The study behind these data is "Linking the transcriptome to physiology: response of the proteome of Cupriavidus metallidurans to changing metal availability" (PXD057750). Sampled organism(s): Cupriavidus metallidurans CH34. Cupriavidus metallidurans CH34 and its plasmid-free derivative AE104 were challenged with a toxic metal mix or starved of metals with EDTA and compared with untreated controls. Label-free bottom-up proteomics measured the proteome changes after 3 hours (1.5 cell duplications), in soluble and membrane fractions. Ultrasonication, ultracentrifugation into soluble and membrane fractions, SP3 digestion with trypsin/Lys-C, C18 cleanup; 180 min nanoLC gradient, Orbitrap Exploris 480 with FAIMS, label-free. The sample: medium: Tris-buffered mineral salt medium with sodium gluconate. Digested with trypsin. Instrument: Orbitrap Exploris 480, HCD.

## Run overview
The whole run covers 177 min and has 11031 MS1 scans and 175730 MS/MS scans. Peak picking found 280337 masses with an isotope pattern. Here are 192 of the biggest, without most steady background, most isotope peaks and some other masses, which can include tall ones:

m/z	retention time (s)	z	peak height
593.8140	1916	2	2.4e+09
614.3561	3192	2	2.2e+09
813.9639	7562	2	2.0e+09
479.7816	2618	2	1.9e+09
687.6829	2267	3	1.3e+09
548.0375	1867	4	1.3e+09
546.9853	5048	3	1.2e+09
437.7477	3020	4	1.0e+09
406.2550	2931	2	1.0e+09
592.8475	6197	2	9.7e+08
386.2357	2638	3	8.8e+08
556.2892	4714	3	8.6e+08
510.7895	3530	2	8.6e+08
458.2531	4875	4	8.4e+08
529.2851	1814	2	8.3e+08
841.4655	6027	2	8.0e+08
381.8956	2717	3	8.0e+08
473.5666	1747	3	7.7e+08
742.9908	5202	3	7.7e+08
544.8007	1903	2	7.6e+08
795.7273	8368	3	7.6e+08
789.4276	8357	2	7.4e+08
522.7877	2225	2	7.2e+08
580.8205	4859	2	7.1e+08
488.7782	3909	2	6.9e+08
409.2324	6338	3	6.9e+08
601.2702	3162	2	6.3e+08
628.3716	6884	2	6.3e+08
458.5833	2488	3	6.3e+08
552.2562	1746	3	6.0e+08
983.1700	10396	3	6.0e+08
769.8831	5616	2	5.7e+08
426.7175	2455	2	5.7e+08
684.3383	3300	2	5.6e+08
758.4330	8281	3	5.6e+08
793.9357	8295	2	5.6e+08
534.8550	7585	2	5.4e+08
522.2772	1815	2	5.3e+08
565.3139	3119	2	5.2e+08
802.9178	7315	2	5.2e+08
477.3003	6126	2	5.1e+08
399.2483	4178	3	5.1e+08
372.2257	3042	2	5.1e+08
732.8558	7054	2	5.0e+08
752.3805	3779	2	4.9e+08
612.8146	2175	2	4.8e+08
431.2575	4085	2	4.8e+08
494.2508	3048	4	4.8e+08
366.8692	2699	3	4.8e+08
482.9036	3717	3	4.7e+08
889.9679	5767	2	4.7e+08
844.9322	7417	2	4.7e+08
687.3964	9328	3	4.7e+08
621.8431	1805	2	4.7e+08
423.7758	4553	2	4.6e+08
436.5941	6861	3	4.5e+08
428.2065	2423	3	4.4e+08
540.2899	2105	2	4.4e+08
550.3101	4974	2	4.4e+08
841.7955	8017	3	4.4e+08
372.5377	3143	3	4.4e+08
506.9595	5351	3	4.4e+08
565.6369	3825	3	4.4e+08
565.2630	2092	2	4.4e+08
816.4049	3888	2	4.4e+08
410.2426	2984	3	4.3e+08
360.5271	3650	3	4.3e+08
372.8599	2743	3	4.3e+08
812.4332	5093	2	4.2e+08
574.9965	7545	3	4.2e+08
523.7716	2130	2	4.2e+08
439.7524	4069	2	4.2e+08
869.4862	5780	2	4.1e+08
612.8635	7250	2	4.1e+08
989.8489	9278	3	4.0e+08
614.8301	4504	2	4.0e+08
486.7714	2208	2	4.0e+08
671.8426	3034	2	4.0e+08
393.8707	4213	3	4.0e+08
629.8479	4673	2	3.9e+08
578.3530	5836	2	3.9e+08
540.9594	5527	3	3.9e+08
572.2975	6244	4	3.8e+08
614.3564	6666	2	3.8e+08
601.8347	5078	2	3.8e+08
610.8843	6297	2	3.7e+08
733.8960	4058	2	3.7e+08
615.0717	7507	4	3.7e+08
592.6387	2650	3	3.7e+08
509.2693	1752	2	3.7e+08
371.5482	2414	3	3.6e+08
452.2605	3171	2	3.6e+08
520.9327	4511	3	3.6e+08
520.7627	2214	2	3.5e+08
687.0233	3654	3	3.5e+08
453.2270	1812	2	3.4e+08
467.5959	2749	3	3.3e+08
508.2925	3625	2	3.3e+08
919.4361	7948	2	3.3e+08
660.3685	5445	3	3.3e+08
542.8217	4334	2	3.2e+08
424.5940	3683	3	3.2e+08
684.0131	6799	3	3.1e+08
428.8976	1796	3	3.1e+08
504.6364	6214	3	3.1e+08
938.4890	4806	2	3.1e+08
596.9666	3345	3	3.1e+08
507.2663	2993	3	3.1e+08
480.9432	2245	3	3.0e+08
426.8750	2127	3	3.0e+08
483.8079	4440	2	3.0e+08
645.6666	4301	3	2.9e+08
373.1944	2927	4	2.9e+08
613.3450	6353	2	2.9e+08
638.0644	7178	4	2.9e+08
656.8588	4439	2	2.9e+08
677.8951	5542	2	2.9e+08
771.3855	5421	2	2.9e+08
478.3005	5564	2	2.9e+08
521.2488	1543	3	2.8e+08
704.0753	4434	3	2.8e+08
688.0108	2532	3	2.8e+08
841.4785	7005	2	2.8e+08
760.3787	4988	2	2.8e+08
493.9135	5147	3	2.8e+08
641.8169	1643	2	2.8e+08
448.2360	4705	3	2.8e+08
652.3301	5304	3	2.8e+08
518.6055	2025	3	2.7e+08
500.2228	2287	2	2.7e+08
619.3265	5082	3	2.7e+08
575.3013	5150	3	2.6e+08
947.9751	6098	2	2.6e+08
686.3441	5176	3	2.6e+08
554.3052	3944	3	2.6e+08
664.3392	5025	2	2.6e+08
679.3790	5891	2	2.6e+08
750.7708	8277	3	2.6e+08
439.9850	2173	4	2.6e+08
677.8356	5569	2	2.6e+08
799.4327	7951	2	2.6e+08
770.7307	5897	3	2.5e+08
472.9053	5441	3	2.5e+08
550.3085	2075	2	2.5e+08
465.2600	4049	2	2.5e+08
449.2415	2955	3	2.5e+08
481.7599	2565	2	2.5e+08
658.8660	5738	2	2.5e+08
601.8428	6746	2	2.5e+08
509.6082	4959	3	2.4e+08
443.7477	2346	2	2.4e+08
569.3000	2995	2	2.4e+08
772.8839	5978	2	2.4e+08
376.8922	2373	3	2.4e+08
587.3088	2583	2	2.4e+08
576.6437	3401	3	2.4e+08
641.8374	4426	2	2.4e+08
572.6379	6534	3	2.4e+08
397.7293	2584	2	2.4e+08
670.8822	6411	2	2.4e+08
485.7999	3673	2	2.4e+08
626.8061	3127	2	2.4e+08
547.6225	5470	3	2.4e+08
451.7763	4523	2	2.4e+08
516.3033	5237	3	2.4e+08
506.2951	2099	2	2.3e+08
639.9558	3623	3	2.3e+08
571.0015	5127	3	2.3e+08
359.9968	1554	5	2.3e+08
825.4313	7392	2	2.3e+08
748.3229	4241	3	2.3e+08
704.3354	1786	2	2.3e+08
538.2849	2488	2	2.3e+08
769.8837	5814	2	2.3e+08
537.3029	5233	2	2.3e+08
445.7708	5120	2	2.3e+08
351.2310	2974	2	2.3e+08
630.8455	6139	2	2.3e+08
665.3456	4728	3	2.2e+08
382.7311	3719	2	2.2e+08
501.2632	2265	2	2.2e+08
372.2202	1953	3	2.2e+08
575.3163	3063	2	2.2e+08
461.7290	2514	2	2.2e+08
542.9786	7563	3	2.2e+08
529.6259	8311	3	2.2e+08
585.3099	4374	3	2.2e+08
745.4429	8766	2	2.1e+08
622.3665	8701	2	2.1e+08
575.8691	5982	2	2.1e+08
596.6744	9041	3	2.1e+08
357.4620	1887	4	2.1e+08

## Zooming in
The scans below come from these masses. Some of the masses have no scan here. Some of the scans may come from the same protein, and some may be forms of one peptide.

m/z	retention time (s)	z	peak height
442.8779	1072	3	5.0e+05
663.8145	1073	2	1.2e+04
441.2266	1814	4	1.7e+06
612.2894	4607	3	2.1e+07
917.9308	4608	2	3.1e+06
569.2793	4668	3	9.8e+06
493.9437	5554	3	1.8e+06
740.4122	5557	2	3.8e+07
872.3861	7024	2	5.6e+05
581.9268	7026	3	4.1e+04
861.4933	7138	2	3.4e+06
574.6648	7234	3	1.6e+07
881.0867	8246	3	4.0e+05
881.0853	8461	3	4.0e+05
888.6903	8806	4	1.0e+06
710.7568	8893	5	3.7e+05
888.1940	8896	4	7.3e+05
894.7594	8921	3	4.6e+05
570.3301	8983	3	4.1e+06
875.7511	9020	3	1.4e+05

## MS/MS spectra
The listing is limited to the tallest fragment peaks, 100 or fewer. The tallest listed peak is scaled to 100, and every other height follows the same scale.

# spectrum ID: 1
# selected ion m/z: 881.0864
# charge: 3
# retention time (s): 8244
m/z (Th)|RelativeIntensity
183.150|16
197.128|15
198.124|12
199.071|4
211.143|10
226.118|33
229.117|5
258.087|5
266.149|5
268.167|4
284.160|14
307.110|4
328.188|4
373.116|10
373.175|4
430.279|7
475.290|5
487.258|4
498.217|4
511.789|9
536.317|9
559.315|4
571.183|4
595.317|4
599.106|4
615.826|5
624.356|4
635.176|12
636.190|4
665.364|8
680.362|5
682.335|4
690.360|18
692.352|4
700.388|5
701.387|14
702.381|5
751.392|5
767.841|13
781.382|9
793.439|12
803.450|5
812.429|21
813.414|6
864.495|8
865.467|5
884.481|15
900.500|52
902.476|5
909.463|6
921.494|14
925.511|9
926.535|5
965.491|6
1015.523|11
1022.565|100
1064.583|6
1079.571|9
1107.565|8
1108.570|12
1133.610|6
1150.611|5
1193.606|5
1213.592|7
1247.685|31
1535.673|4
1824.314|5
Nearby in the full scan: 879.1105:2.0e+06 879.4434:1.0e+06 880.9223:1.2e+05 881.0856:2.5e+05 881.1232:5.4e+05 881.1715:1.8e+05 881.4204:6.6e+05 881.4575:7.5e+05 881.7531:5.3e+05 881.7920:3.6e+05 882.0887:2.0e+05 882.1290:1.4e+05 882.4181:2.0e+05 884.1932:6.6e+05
Best hit: AVIC[Carbamidomethyl]VHLAGWPC[Carbamidomethyl]DM[Oxidation]DPIMELAAR (0.90)
Explained peaks: y4+ = 430.279, y5+ = 559.315, y6+ = 690.360, y7+ = 803.450, y8+ = 900.500, y9+ = 1015.523, y13++ = 767.841, b6+ = 680.362, b7+ = 793.439, b9+ = 921.494, b10+ = 1107.565, y11-CH4SO+ = 1213.592, internal PC[Carbamidomethyl]D = 373.116, internal IMEL = 487.258, internal PC[Carbamidomethyl]DM[Oxidation]D = 635.176

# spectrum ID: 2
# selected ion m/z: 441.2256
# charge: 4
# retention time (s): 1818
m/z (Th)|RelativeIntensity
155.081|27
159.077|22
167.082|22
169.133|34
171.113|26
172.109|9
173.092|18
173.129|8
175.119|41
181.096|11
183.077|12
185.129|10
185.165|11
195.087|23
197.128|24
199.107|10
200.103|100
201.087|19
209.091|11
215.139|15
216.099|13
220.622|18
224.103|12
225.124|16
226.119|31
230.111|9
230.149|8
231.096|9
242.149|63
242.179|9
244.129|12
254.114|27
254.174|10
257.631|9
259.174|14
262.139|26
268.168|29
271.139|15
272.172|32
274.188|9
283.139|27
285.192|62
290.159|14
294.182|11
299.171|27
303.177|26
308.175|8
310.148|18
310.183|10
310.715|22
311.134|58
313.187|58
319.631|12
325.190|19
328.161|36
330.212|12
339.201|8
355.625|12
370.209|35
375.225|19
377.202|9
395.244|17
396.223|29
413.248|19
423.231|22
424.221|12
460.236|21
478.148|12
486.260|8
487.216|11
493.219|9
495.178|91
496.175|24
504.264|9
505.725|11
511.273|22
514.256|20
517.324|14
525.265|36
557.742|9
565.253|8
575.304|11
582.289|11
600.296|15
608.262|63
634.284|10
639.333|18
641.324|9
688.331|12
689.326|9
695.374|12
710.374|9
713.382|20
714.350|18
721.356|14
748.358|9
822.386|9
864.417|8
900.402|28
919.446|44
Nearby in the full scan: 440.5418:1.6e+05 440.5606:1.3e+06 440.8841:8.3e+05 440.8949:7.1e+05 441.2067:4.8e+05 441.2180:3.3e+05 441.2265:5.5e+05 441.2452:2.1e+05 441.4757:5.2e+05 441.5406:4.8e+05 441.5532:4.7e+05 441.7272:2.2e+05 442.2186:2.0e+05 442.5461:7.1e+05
Best hit: HGLKVIEDC[Carbamidomethyl]AQAHGAR (0.90)
Explained peaks: y1+ = 175.119, y3+ = 303.177, y4++ = 220.622, y5+ = 511.273, y6+ = 639.333, y7+ = 710.374, y9++ = 493.219, y10++ = 557.742, b2+ = 195.087, b3+ = 308.175, b5++ = 268.168, b3-H2O+ = 290.159, b5-H2O+ = 517.324, b13-H2O++ = 721.356

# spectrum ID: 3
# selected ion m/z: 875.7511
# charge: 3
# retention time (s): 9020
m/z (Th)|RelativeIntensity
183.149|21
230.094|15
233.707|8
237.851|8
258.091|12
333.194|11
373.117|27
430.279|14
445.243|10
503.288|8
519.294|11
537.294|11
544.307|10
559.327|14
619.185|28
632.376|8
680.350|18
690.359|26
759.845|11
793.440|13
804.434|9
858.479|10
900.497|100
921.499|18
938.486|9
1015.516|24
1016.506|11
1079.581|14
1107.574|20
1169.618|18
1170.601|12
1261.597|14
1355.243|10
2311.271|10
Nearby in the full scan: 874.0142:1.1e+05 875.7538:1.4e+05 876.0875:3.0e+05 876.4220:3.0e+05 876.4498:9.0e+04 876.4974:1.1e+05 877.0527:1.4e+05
Relative to scan 1, this peptide measures about 16.01 Da lighter. Recurring here: scan 1's b7+, b9+, b10+, y4+, y5+, y6+, y8+ and y9+. Moved by the same mass, divided by the ion's charge: scan 1's y13++ to 759.845.
Best hit: AVIC[Carbamidomethyl]VHLAGWPC[Carbamidomethyl]DMDPIMELAAR (0.90)
Explained peaks: y4+ = 430.279, y5+ = 559.327, y6+ = 690.359, y8+ = 900.497, y9+ = 1015.516, y11+ = 1261.597, y13++ = 759.845, b6+ = 680.350, b7+ = 793.440, b9+ = 921.499, b10+ = 1107.574, a10+ = 1079.581, internal PC[Carbamidomethyl]-CO = 230.094, internal PC[Carbamidomethyl] = 258.091, internal PC[Carbamidomethyl]D = 373.117, internal PC[Carbamidomethyl]DMD = 619.185

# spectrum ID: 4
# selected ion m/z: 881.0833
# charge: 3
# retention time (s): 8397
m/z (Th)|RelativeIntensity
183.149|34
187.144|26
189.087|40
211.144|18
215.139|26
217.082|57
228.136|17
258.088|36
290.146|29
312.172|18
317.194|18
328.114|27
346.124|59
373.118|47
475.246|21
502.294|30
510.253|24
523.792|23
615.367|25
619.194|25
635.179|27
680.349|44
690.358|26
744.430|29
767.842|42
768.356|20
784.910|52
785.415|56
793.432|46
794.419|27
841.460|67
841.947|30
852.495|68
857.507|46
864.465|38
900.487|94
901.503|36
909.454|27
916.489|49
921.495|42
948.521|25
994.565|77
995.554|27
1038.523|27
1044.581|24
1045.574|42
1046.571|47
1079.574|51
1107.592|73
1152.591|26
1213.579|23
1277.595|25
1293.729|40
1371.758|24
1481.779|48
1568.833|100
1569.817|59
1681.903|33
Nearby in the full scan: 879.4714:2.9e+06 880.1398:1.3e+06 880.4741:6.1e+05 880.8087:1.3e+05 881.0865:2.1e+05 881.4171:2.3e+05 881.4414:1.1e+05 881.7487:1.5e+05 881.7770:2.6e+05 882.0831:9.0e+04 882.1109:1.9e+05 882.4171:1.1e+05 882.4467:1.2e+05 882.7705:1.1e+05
Same precursor as scan 1, but 3 min later. Shared peaks include scan 1's b6+, b7+, b9+, y6+, y8+ and y13++.
Best hit: AVIC[Carbamidomethyl]VHLAGWPC[Carbamidomethyl]DM[Oxidation]DPIMELAAR (0.75) or AVIC[Carbamidomethyl]VHLAGWPC[Carbamidomethyl]DMDPIM[Oxidation]ELAAR (0.10)
Explained peaks for the leading candidate: y3+ = 317.194, y6+ = 690.358, y8+ = 900.487, y11+ = 1277.595, y13++ = 767.842, b6+ = 680.349, b7+ = 793.432, b8+ = 864.465, b9+ = 921.495, b10+ = 1107.592, y11-CH4SO+ = 1213.579, a10+ = 1079.574, internal PC[Carbamidomethyl]D = 373.118, internal PC[Carbamidomethyl]DM[Oxidation]D = 635.179
Probable co-eluting peptide: TDEESGQTIISGMGELHLEILVDR [z=3] - b2+ = 217.082, y2+ = 290.146, b3+ = 346.124, y4+ = 502.294, y7+ = 857.507, y8+ = 994.565, y13+ = 1481.779

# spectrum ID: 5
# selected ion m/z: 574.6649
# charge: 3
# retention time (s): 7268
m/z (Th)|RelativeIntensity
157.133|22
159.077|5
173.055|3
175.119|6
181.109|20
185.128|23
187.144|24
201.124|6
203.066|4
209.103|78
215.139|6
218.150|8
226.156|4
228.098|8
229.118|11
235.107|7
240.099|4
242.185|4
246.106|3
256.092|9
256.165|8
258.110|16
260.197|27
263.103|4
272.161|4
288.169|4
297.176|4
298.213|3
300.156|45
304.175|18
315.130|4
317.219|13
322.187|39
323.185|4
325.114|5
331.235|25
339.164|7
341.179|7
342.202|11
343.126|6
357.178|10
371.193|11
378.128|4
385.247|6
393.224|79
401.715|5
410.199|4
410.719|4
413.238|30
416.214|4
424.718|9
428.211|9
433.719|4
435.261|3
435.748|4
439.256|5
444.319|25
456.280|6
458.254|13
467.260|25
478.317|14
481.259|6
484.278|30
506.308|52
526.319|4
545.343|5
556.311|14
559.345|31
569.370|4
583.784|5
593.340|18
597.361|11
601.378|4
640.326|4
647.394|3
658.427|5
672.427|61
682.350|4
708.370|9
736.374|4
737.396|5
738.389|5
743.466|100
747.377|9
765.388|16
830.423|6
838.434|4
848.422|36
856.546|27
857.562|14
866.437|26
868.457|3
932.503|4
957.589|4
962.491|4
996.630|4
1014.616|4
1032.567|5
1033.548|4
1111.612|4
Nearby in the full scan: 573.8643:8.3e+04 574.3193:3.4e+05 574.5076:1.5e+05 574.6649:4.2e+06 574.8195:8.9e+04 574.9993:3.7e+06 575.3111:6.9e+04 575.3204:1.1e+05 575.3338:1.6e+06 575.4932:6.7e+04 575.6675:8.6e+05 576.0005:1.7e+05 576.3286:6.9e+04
Best hit: HAIALSN[Deamidated]GTLALDLALK (0.99)
Explained peaks: y2+ = 260.197, y3+ = 331.235, y4+ = 444.319, y5+ = 559.345, y6+ = 672.427, y7+ = 743.466, y8+ = 856.546, y9+ = 957.589, y10+ = 1014.616, b2+ = 209.103, b3+ = 322.187, b4+ = 393.224, b5+ = 506.308, b6+ = 593.340, b6++ = 297.176, b7+ = 708.370, b8+ = 765.388, b9+ = 866.437, b9++ = 433.719, y2-H2O+ = 242.185, b3-H2O+ = 304.175, b6-H2O++ = 288.169, b8-H2O+ = 747.377, b9-H2O+ = 848.422, b9-H2O++ = 424.718, b10-NH3+ = 962.491, b10-H2O++ = 481.259, a2+ = 181.109, a5+ = 478.317, a8+ = 737.396, internal AI-CO = 157.133, internal GT = 159.077, internal N[Deamidated]G = 173.055, internal AI = 185.128, internal TL-CO = 187.144, internal LS = 201.124, internal SN[Deamidated] = 203.066, internal TL = 215.139, internal LD = 229.118, internal AIA = 256.165, internal ALS = 272.161, internal IAL = 298.213, internal ALD = 300.156, internal LDL = 342.202, internal IALS = 385.247, internal LALD = 413.238

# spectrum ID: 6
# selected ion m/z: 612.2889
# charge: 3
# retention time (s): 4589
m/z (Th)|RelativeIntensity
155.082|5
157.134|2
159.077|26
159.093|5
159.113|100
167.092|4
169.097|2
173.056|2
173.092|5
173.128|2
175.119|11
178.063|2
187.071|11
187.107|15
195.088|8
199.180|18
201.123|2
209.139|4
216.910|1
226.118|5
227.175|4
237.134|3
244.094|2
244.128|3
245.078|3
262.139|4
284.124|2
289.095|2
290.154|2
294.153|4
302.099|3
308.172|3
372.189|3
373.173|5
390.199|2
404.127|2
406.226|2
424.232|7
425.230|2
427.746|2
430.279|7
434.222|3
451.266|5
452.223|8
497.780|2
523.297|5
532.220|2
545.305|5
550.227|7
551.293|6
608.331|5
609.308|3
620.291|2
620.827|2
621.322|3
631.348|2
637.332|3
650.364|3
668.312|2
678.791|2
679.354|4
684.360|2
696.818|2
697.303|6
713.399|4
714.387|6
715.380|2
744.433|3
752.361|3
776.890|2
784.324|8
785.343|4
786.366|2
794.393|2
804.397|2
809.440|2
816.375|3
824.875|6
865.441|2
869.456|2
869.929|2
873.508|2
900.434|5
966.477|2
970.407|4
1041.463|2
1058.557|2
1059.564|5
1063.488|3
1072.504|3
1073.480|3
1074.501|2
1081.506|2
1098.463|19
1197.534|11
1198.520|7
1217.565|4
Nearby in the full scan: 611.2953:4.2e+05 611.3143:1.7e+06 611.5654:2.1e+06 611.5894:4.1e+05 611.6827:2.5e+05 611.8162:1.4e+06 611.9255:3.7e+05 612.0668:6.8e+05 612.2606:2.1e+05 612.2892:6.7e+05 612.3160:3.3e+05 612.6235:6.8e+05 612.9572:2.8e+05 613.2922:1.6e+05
Best hit: SVGSIGHVGAWSFC[Carbamidomethyl]QDK (0.99)
Explained peaks: y2+ = 262.139, y3+ = 390.199, y4+ = 550.227, y5+ = 697.303, y6+ = 784.324, y7+ = 970.407, y9+ = 1098.463, y10+ = 1197.534, y15++ = 824.875, b2+ = 187.107, b3+ = 244.128, b10+ = 865.441, y3-H2O+ = 372.189, y3-NH3+ = 373.173, y4-H2O+ = 532.220, b2-H2O+ = 169.097, b3-H2O+ = 226.118, a2+ = 159.113, internal GH-CO = 167.092, internal SI-CO = 173.128, internal GH = 195.088, internal SI = 201.123, internal HV-CO = 209.139, internal HV = 237.134, internal QD = 244.094, internal C[Carbamidomethyl]Q = 289.095, internal GHV = 294.153, internal IGH = 308.172, Imm-W = 159.093

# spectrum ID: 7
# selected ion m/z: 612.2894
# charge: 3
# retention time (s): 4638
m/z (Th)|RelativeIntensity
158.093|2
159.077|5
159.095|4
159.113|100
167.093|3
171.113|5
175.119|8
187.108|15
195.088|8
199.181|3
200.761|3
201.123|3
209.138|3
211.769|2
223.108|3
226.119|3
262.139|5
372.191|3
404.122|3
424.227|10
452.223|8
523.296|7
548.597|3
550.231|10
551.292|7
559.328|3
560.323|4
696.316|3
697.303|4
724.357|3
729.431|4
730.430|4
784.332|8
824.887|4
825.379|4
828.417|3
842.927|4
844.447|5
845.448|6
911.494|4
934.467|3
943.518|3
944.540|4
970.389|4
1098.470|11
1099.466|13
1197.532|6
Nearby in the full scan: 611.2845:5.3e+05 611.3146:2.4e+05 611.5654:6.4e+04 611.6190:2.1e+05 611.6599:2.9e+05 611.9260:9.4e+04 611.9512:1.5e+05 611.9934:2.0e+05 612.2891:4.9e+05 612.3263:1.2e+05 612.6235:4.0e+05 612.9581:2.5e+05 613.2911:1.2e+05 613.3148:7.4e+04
Same precursor as scan 6. The peaks in common include that scan's b2+, y2+, y4+, y5+, y6+, y9+, y10+ and y15++.
Best hit: SVGSIGHVGAWSFC[Carbamidomethyl]QDK (0.99)
Explained peaks: y2+ = 262.139, y4+ = 550.231, y5+ = 697.303, y6+ = 784.332, y9+ = 1098.470, y10+ = 1197.532, y12++ = 696.316, y15++ = 824.887, b2+ = 187.108, y3-H2O+ = 372.191, b3-H2O+ = 226.119, b10-H2O++ = 424.227, a2+ = 159.113, internal GH-CO = 167.093, internal IG = 171.113, internal GH = 195.088, internal SI = 201.123, internal C[Carbamidomethyl]QD = 404.122, y9+ isotope = 1099.466

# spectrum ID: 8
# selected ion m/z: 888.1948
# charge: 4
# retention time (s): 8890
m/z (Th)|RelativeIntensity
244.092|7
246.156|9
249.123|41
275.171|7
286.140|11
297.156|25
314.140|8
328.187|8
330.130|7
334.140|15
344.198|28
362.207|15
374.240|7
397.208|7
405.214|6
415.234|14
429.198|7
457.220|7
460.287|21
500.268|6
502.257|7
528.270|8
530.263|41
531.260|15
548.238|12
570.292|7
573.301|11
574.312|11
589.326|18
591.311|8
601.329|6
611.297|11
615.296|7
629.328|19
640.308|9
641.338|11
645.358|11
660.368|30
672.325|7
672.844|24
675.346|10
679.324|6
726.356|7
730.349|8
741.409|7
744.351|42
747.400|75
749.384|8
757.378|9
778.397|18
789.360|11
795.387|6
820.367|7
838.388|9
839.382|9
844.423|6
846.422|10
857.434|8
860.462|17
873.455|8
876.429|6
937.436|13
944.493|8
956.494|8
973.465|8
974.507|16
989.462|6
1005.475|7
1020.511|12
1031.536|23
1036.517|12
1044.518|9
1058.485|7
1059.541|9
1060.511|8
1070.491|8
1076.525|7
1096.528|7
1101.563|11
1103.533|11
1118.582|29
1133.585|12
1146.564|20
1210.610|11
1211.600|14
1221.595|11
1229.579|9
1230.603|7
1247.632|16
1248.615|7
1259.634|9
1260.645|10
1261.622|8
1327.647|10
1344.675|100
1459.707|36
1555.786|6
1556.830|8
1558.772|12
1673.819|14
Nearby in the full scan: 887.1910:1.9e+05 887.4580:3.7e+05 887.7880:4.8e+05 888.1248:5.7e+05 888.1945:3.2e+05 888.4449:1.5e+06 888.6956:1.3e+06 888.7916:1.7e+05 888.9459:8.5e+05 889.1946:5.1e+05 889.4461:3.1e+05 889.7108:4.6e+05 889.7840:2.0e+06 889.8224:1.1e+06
Best hit: TFIASASC[Carbamidomethyl]VVNAGAIPVFADVDPESGNLSAETIAR (0.99)
Explained peaks: y2+ = 246.156, y4+ = 460.287, y5+ = 589.326, y6+ = 660.368, y7+ = 747.400, y10+ = 1031.536, y11+ = 1118.582, y12+ = 1247.632, y13+ = 1344.675, y13++ = 672.844, y14+ = 1459.707, y14++ = 730.349, y15+ = 1558.772, y16+ = 1673.819, y20++ = 1044.518, b2+ = 249.123, b3+ = 362.207, b6+ = 591.311, b8+ = 838.388, b9+ = 937.436, b10+ = 1036.517, b12+ = 1221.595, y11-NH3+ = 1101.563, y12-NH3+ = 1230.603, y13-NH3+ = 1327.647, y25-H2O++ = 1248.615, b3-H2O+ = 344.198, b4-H2O+ = 415.234, b6-H2O+ = 573.301, b8-H2O+ = 820.367, internal ADV = 286.140, internal DVD = 330.130, internal FAD = 334.140, internal PVFAD = 530.263, internal PVFADV = 629.328
Probable co-eluting peptide: AELDVLVAYMPAQLSDAEVAAEVQK [z=3] - y2+ = 275.171, y3+ = 374.240, b4+ = 429.198, b5+ = 528.270, y6+ = 645.358, y11+ = 1146.564

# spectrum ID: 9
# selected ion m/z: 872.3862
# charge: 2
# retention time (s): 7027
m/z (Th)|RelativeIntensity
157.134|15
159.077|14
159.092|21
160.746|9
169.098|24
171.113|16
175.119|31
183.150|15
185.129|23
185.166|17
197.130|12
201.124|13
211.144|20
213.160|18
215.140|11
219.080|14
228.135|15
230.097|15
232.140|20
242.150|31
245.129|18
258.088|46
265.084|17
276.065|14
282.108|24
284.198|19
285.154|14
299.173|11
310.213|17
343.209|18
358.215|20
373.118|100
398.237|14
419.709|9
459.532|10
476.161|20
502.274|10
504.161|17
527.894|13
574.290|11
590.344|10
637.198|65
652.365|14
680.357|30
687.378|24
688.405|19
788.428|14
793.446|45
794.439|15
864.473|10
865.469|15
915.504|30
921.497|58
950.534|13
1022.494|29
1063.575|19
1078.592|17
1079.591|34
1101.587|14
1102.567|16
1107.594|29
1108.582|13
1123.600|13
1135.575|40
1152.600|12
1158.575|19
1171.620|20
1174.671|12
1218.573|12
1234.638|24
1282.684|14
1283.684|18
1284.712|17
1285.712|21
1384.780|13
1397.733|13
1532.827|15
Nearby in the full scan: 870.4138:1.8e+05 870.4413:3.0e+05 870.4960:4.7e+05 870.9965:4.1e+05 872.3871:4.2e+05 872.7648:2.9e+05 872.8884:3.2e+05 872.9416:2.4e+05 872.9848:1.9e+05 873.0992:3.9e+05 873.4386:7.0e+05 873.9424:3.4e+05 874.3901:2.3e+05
Compared with scan 3, the neutral mass is about 881.47 Da lighter. Shared peaks include scan 3's b6+, b7+, b9+ and b10+.
Best hit: AVIC[Carbamidomethyl]VHLAGWPC[Carbamidomethyl]DMD (0.99)
Explained peaks: y2+ = 265.084, y5+ = 637.198, b2+ = 171.113, b3+ = 284.198, b6+ = 680.357, b7+ = 793.446, b8+ = 864.473, b9+ = 921.497, b10+ = 1107.594, a6+ = 652.365, a10+ = 1079.591, Imm-W = 159.092

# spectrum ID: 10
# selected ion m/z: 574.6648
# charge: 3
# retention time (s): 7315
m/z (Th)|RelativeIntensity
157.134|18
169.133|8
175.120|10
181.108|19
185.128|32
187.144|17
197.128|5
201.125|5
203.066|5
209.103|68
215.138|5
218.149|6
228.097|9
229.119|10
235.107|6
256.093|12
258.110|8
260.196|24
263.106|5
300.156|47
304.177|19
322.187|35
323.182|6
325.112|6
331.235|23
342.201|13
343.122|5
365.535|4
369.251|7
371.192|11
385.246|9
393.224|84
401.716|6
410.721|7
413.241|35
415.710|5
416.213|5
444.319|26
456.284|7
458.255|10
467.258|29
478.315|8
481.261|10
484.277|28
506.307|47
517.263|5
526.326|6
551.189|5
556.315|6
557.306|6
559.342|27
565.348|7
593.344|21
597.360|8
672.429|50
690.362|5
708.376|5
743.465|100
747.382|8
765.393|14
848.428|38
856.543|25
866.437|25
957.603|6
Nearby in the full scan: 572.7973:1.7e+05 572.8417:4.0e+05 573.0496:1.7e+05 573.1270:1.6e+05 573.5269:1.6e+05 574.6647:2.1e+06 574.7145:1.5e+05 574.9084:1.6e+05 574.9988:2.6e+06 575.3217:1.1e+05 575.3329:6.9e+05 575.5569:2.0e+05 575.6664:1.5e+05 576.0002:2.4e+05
The same precursor as scan 5. The peaks in common include that scan's y2+, y3+, y4+, y5+, y6+, y7+, y8+ and y9+.
Best hit: HAIALSN[Deamidated]GTLALDLALK (0.99)
Explained peaks: y2+ = 260.196, y3+ = 331.235, y4+ = 444.319, y5+ = 559.342, y6+ = 672.429, y7+ = 743.465, y8+ = 856.543, y9+ = 957.603, b2+ = 209.103, b3+ = 322.187, b4+ = 393.224, b5+ = 506.307, b6+ = 593.344, b7+ = 708.376, b8+ = 765.393, b9+ = 866.437, y11-H2O++ = 556.315, b3-H2O+ = 304.177, b7-H2O+ = 690.362, b8-H2O+ = 747.382, b9-H2O+ = 848.428, b10-H2O++ = 481.261, b11-NH3++ = 517.263, a2+ = 181.108, a5+ = 478.315, a6+ = 565.348, internal AI-CO = 157.134, internal AI = 185.128, internal TL-CO = 187.144, internal TL-H2O = 197.128, internal LS = 201.125, internal SN[Deamidated] = 203.066, internal TL = 215.138, internal LD = 229.119, internal ALD = 300.156, internal LDL = 342.201, internal AIAL = 369.251, internal IALS = 385.246, internal LALD = 413.241

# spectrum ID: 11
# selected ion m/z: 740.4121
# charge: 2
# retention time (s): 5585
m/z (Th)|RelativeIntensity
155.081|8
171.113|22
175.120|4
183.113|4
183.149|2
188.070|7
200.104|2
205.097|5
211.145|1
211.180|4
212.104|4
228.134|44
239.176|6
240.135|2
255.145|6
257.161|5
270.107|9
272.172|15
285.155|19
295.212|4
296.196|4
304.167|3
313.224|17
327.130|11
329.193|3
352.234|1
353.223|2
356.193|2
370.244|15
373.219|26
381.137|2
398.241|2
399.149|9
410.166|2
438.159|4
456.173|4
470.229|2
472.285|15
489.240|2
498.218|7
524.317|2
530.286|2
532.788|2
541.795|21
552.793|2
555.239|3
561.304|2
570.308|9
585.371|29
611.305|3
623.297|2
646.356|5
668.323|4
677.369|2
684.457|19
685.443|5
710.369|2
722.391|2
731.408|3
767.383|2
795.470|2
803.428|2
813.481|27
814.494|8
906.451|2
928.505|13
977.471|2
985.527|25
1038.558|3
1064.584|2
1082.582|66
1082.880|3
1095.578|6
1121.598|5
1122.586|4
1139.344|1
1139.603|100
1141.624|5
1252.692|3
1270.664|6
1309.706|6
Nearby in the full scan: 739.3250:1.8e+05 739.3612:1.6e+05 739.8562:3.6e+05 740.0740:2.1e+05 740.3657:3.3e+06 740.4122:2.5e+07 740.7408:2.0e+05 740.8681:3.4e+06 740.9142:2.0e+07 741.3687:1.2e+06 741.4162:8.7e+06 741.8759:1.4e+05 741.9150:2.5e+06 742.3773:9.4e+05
Best hit: GLGIGPGDEVIVTPR (0.99)
Explained peaks: y1+ = 175.120, y2+ = 272.172, y3+ = 373.219, y4+ = 472.285, y5+ = 585.371, y7+ = 813.481, y8+ = 928.505, y9+ = 985.527, y10+ = 1082.582, y10++ = 541.795, y11+ = 1139.603, y11++ = 570.308, y12+ = 1252.692, y13+ = 1309.706, b2+ = 171.113, b3+ = 228.134, b5+ = 398.241, y2-NH3+ = 255.145, y3-NH3+ = 356.193, y7-H2O+ = 795.470, y10-H2O++ = 532.788, y11-H2O+ = 1121.598, y11-NH3+ = 1122.586, y11-H2O++ = 561.304, y13-H2O++ = 646.356, a5+ = 370.244, p-H2O++ = 731.408, internal GP = 155.081, internal GPG = 212.104, internal PGD = 270.107, internal GPGD = 327.130, internal PGDE = 399.149, internal PGDEV = 498.218, internal PGDEVI = 611.305

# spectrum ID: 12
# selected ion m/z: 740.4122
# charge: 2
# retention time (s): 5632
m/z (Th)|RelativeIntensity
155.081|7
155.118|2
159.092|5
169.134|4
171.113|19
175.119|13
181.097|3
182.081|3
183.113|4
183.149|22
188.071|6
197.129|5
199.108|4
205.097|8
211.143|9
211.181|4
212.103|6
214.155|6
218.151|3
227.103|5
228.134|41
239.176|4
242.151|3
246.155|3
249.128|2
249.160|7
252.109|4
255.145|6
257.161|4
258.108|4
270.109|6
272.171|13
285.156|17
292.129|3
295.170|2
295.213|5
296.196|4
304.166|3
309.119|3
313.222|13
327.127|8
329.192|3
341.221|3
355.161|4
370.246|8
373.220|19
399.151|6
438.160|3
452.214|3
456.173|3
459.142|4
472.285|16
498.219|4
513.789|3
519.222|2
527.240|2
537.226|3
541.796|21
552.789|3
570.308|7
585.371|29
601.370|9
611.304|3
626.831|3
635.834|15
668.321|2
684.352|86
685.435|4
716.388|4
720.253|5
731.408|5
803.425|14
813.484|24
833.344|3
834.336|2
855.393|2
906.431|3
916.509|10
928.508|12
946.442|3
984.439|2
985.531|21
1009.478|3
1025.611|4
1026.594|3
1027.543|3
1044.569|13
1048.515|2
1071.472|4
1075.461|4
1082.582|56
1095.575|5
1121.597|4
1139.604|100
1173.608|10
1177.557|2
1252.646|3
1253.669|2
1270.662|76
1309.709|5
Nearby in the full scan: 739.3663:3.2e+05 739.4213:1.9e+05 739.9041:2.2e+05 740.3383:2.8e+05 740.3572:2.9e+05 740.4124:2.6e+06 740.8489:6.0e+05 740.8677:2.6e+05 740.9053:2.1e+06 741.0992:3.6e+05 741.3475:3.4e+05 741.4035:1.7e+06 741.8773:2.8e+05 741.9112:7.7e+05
The same precursor as scan 11. Recurring here: scan 11's y7+, y8+, y9+, y10+, y10++, y11+, y11++ and y13+.
Best hit: GLGIGPGDEVIVTPR (0.99)
Explained peaks: y1+ = 175.119, y2+ = 272.171, y3+ = 373.220, y4+ = 472.285, y5+ = 585.371, y7+ = 813.484, y8+ = 928.508, y9+ = 985.531, y10+ = 1082.582, y10++ = 541.796, y11+ = 1139.604, y11++ = 570.308, y13+ = 1309.709, b2+ = 171.113, b3+ = 228.134, b4+ = 341.221, y2-NH3+ = 255.145, y11-H2O+ = 1121.597, a4+ = 313.222, p-H2O++ = 731.408, internal GP = 155.081, internal TP-H2O = 181.097, internal TP = 199.108, internal GPG = 212.103, internal PGD = 270.109, internal GPGD = 327.127, internal PGDE = 399.151, internal PGDEV = 498.219, internal PGDEVI = 611.304

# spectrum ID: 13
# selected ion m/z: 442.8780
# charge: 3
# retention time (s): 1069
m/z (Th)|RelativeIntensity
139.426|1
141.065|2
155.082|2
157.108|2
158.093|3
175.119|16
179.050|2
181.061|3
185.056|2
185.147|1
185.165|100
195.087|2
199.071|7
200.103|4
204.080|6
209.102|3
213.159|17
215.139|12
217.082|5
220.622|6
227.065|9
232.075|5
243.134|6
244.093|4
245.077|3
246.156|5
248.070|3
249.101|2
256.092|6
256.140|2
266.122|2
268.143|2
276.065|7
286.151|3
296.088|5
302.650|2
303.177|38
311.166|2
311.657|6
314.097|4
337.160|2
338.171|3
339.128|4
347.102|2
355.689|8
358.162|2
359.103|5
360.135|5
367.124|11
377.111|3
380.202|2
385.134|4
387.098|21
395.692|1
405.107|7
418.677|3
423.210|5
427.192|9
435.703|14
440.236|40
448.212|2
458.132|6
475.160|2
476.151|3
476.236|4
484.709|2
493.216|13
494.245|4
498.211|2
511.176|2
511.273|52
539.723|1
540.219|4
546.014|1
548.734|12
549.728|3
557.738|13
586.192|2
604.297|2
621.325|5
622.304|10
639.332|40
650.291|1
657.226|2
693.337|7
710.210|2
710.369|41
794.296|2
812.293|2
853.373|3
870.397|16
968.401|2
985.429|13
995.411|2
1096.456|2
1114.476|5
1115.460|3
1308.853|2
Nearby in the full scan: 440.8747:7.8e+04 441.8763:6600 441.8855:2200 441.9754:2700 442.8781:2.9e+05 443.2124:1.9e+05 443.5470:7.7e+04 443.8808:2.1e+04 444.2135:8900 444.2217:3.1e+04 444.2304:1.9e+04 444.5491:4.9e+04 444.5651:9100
Compared with scan 2, this peptide measures about 435.26 Da lighter. The peaks in common include that scan's y1+, y3+, y4++, y5+, y6+, y7+, y9++ and y10++.
Best hit: VIEDC[Carbamidomethyl]AQAHGAR (0.99)
Explained peaks: y1+ = 175.119, y2+ = 246.156, y3+ = 303.177, y4+ = 440.236, y4++ = 220.622, y5+ = 511.273, y5++ = 256.140, y6+ = 639.332, y7+ = 710.369, y7++ = 355.689, y8+ = 870.397, y8++ = 435.703, y9+ = 985.429, y9++ = 493.216, y10+ = 1114.476, y10++ = 557.738, b2+ = 213.159, y1-H2O+ = 157.108, y1-NH3+ = 158.093, y3-NH3+ = 286.151, y4-NH3+ = 423.210, y5-NH3+ = 494.245, y6-NH3+ = 622.304, y6-NH3++ = 311.657, y7-NH3+ = 693.337, y8-NH3+ = 853.373, y8-NH3++ = 427.192, y9-NH3+ = 968.401, y10-H2O+ = 1096.456, y10-H2O++ = 548.734, a2+ = 185.165, internal HG = 195.087, internal AQ = 200.103, internal C[Carbamidomethyl]A-CO = 204.080, internal AH = 209.102, internal IE-CO = 215.139, internal ED-CO = 217.082, internal ED-H2O = 227.065, internal C[Carbamidomethyl]A = 232.075, internal IE = 243.134, internal ED = 245.077, internal DC[Carbamidomethyl]-CO = 248.070, internal AHG = 266.122, internal DC[Carbamidomethyl] = 276.065, internal QAH = 337.160, internal DC[Carbamidomethyl]A = 347.102, internal IED = 358.162, internal C[Carbamidomethyl]AQ = 360.135, internal EDC[Carbamidomethyl]-H2O = 387.098, internal EDC[Carbamidomethyl] = 405.107, internal DC[Carbamidomethyl]AQ = 475.160

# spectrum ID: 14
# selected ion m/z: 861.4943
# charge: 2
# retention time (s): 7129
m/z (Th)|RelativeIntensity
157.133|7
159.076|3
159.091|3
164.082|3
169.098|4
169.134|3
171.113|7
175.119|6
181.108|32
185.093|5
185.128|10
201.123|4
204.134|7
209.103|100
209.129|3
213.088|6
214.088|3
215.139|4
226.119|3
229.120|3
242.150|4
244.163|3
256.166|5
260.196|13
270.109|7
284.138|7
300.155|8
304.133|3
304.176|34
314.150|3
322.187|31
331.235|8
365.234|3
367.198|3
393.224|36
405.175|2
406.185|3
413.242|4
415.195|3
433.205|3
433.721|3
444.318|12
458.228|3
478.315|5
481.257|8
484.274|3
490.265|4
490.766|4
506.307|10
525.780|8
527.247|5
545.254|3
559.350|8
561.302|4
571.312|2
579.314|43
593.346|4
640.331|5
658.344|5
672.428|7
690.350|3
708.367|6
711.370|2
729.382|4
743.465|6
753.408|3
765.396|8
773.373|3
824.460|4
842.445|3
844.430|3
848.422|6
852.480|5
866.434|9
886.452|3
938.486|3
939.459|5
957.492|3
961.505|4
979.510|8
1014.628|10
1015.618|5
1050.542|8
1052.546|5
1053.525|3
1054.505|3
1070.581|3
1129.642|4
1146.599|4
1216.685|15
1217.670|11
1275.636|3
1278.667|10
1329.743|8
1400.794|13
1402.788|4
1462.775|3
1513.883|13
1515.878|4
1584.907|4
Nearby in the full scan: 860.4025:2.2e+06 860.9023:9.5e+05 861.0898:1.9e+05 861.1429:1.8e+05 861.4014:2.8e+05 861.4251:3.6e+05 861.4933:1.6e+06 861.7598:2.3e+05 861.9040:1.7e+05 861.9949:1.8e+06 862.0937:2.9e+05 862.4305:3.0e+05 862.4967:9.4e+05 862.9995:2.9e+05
Same neutral mass as scan 5, at another charge, but 2 min earlier. The peaks in common include scan 5's b9++, y2+, y3+, y4+, y5+, y6+, y7+ and y10+.
Best hit: HAIALSN[Deamidated]GTLALDLALK (0.99)
Explained peaks: y2+ = 260.196, y3+ = 331.235, y4+ = 444.318, y5+ = 559.350, y6+ = 672.428, y7+ = 743.465, y10+ = 1014.628, y11+ = 1129.642, y12+ = 1216.685, y13+ = 1329.743, y14+ = 1400.794, y15+ = 1513.883, y16+ = 1584.907, b2+ = 209.103, b3+ = 322.187, b4+ = 393.224, b5+ = 506.307, b6+ = 593.346, b7+ = 708.367, b8+ = 765.396, b9+ = 866.434, b9++ = 433.721, b10+ = 979.510, b10++ = 490.265, b11+ = 1050.542, b11++ = 525.780, b13+ = 1278.667, b15+ = 1462.775, b3-H2O+ = 304.176, b7-H2O+ = 690.350, b9-H2O+ = 848.422, b10-H2O+ = 961.505, b10-H2O++ = 481.257, b12-NH3+ = 1146.599, a2+ = 181.108, a5+ = 478.315, p-H2O++ = 852.480, internal AI-CO = 157.133, internal GT = 159.076, internal AI = 185.128, internal LS = 201.123, internal TL = 215.139, internal LD = 229.120, internal AIA = 256.166, internal ALD = 300.155, b10++ isotope = 490.766

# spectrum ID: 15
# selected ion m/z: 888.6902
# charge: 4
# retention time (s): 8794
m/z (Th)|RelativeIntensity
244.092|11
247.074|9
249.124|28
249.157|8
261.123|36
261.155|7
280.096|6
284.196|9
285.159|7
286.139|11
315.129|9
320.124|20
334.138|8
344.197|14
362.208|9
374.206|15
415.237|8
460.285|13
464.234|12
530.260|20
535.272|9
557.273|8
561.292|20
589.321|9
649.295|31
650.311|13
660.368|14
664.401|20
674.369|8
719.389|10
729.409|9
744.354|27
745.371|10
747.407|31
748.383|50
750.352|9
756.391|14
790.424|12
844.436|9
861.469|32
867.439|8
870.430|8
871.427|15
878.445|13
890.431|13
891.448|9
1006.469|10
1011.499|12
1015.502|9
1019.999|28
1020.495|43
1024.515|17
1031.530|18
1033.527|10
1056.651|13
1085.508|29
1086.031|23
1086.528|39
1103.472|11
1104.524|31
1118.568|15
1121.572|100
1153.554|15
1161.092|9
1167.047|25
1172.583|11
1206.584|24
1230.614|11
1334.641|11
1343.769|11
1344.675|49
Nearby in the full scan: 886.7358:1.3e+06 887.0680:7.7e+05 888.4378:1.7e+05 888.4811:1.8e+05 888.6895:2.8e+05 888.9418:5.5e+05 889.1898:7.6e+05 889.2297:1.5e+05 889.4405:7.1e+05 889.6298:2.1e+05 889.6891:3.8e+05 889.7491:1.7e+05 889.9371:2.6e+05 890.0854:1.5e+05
Best hit: TFIASASC[Carbamidomethyl]VVN[Deamidated]AGAIPVFADVDPESGNLSAETIAR as its M+1 isotope (0.85) or other (0.15)
Explained peaks: y4+ = 460.285, y5+ = 589.321, y6+ = 660.368, y7+ = 747.407, y7++ = 374.206, y10+ = 1031.530, y11+ = 1118.568, y13+ = 1344.675, b2+ = 249.124, b3+ = 362.208, y12-NH3+ = 1230.614, b3-H2O+ = 344.197, b4-H2O+ = 415.237

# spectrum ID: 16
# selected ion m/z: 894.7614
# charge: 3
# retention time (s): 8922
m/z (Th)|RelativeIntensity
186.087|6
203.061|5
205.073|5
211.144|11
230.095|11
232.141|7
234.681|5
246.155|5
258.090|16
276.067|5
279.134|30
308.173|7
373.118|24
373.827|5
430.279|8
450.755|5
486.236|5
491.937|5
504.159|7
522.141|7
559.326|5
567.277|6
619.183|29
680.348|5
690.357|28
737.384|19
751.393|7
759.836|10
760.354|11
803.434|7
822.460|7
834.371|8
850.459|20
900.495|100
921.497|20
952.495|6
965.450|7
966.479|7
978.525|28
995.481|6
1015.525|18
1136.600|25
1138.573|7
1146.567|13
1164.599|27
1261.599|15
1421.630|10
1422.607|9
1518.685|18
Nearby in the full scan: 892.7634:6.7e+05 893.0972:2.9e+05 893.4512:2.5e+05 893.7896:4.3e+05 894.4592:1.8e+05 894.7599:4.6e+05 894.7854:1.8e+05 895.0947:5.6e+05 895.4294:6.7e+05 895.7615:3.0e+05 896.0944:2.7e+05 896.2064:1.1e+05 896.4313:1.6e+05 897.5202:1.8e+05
Best hit: [Carbamidomethyl]-AVIC[Carbamidomethyl]VHLAGWPC[Carbamidomethyl]DMDPIMELAAR (0.40) or AVIC[Carbamidomethyl]VH[Carbamidomethyl]LAGWPC[Carbamidomethyl]DMDPIMELAAR (0.30) or other (0.30)
Explained peaks for the leading candidate: y2+ = 246.155, y4+ = 430.279, y5+ = 559.326, y6+ = 690.357, y7+ = 803.434, y8+ = 900.495, y8++ = 450.755, y9+ = 1015.525, y10+ = 1146.567, y11+ = 1261.599, y12+ = 1421.630, y13+ = 1518.685, y13++ = 759.836, b6+ = 737.384, b7+ = 850.459, b8+ = 921.497, b9+ = 978.525, b10+ = 1164.599, b14++ = 834.371, a7+ = 822.460, a10+ = 1136.600, internal PI = 211.144, internal PC[Carbamidomethyl]-CO = 230.095, internal PC[Carbamidomethyl] = 258.090, internal C[Carbamidomethyl]D = 276.067, internal PC[Carbamidomethyl]D = 373.118, internal PC[Carbamidomethyl]DM = 504.159, internal PC[Carbamidomethyl]DMD = 619.183

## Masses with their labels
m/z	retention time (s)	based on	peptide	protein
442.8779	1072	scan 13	VIEDC[Carbamidomethyl]AQAHGAR	Aminotransferase (DegT/DnrJ/EryC1/StrS-family) (Q1LJS9)
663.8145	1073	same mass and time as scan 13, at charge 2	VIEDC[Carbamidomethyl]AQAHGAR	Aminotransferase (DegT/DnrJ/EryC1/StrS-family) (Q1LJS9)
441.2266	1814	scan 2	HGLKVIEDC[Carbamidomethyl]AQAHGAR	Aminotransferase (DegT/DnrJ/EryC1/StrS-family) (Q1LJS9)
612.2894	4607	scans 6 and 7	SVGSIGHVGAWSFC[Carbamidomethyl]QDK	Aminotransferase (DegT/DnrJ/EryC1/StrS-family) (Q1LJS9)
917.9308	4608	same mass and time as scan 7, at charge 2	SVGSIGHVGAWSFC[Carbamidomethyl]QDK	Aminotransferase (DegT/DnrJ/EryC1/StrS-family) (Q1LJS9)
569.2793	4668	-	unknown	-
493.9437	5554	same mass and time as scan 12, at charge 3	GLGIGPGDEVIVTPR	Aminotransferase (DegT/DnrJ/EryC1/StrS-family) (Q1LJS9)
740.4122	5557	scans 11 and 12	GLGIGPGDEVIVTPR	Aminotransferase (DegT/DnrJ/EryC1/StrS-family) (Q1LJS9)
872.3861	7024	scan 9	AVIC[Carbamidomethyl]VHLAGWPC[Carbamidomethyl]DMD	Aminotransferase (DegT/DnrJ/EryC1/StrS-family) (Q1LJS9)
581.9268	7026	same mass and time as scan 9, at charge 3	AVIC[Carbamidomethyl]VHLAGWPC[Carbamidomethyl]DMD	Aminotransferase (DegT/DnrJ/EryC1/StrS-family) (Q1LJS9)
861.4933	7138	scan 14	HAIALSN[Deamidated]GTLALDLALK	Aminotransferase (DegT/DnrJ/EryC1/StrS-family) (Q1LJS9)
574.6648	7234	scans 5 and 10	HAIALSN[Deamidated]GTLALDLALK	Aminotransferase (DegT/DnrJ/EryC1/StrS-family) (Q1LJS9)
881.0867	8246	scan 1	AVIC[Carbamidomethyl]VHLAGWPC[Carbamidomethyl]DM[Oxidation]DPIMELAAR	Aminotransferase (DegT/DnrJ/EryC1/StrS-family) (Q1LJS9)
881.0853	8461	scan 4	AVIC[Carbamidomethyl]VHLAGWPC[Carbamidomethyl]DM[Oxidation]DPIMELAAR (site uncertain)	Aminotransferase (DegT/DnrJ/EryC1/StrS-family) (Q1LJS9)
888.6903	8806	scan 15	TFIASASC[Carbamidomethyl]VVN[Deamidated]AGAIPVFADVDPESGNLSAETIAR as its M+1 isotope	Aminotransferase (DegT/DnrJ/EryC1/StrS-family) (Q1LJS9)
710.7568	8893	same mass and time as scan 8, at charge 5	TFIASASC[Carbamidomethyl]VVNAGAIPVFADVDPESGNLSAETIAR	Aminotransferase (DegT/DnrJ/EryC1/StrS-family) (Q1LJS9)
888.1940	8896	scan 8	TFIASASC[Carbamidomethyl]VVNAGAIPVFADVDPESGNLSAETIAR	Aminotransferase (DegT/DnrJ/EryC1/StrS-family) (Q1LJS9)
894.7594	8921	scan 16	[Carbamidomethyl]-AVIC[Carbamidomethyl]VHLAGWPC[Carbamidomethyl]DMDPIMELAAR (only a guess)	Aminotransferase (DegT/DnrJ/EryC1/StrS-family) (Q1LJS9), if the peptide is right
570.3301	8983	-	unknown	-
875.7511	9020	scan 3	AVIC[Carbamidomethyl]VHLAGWPC[Carbamidomethyl]DMDPIMELAAR	Aminotransferase (DegT/DnrJ/EryC1/StrS-family) (Q1LJS9)

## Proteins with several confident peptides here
- Scans 1, 2, 3, 4, 5, 6, 7, 8, 9, 10, 11, 12, 13, 14 and 15: 8 peptides of Aminotransferase (DegT/DnrJ/EryC1/StrS-family) (Rmet_2724, Q1LJS9). These scans cover residues 52-118, 126-164 and 169-185 of its 391 residues. Scan 16 may belong here too.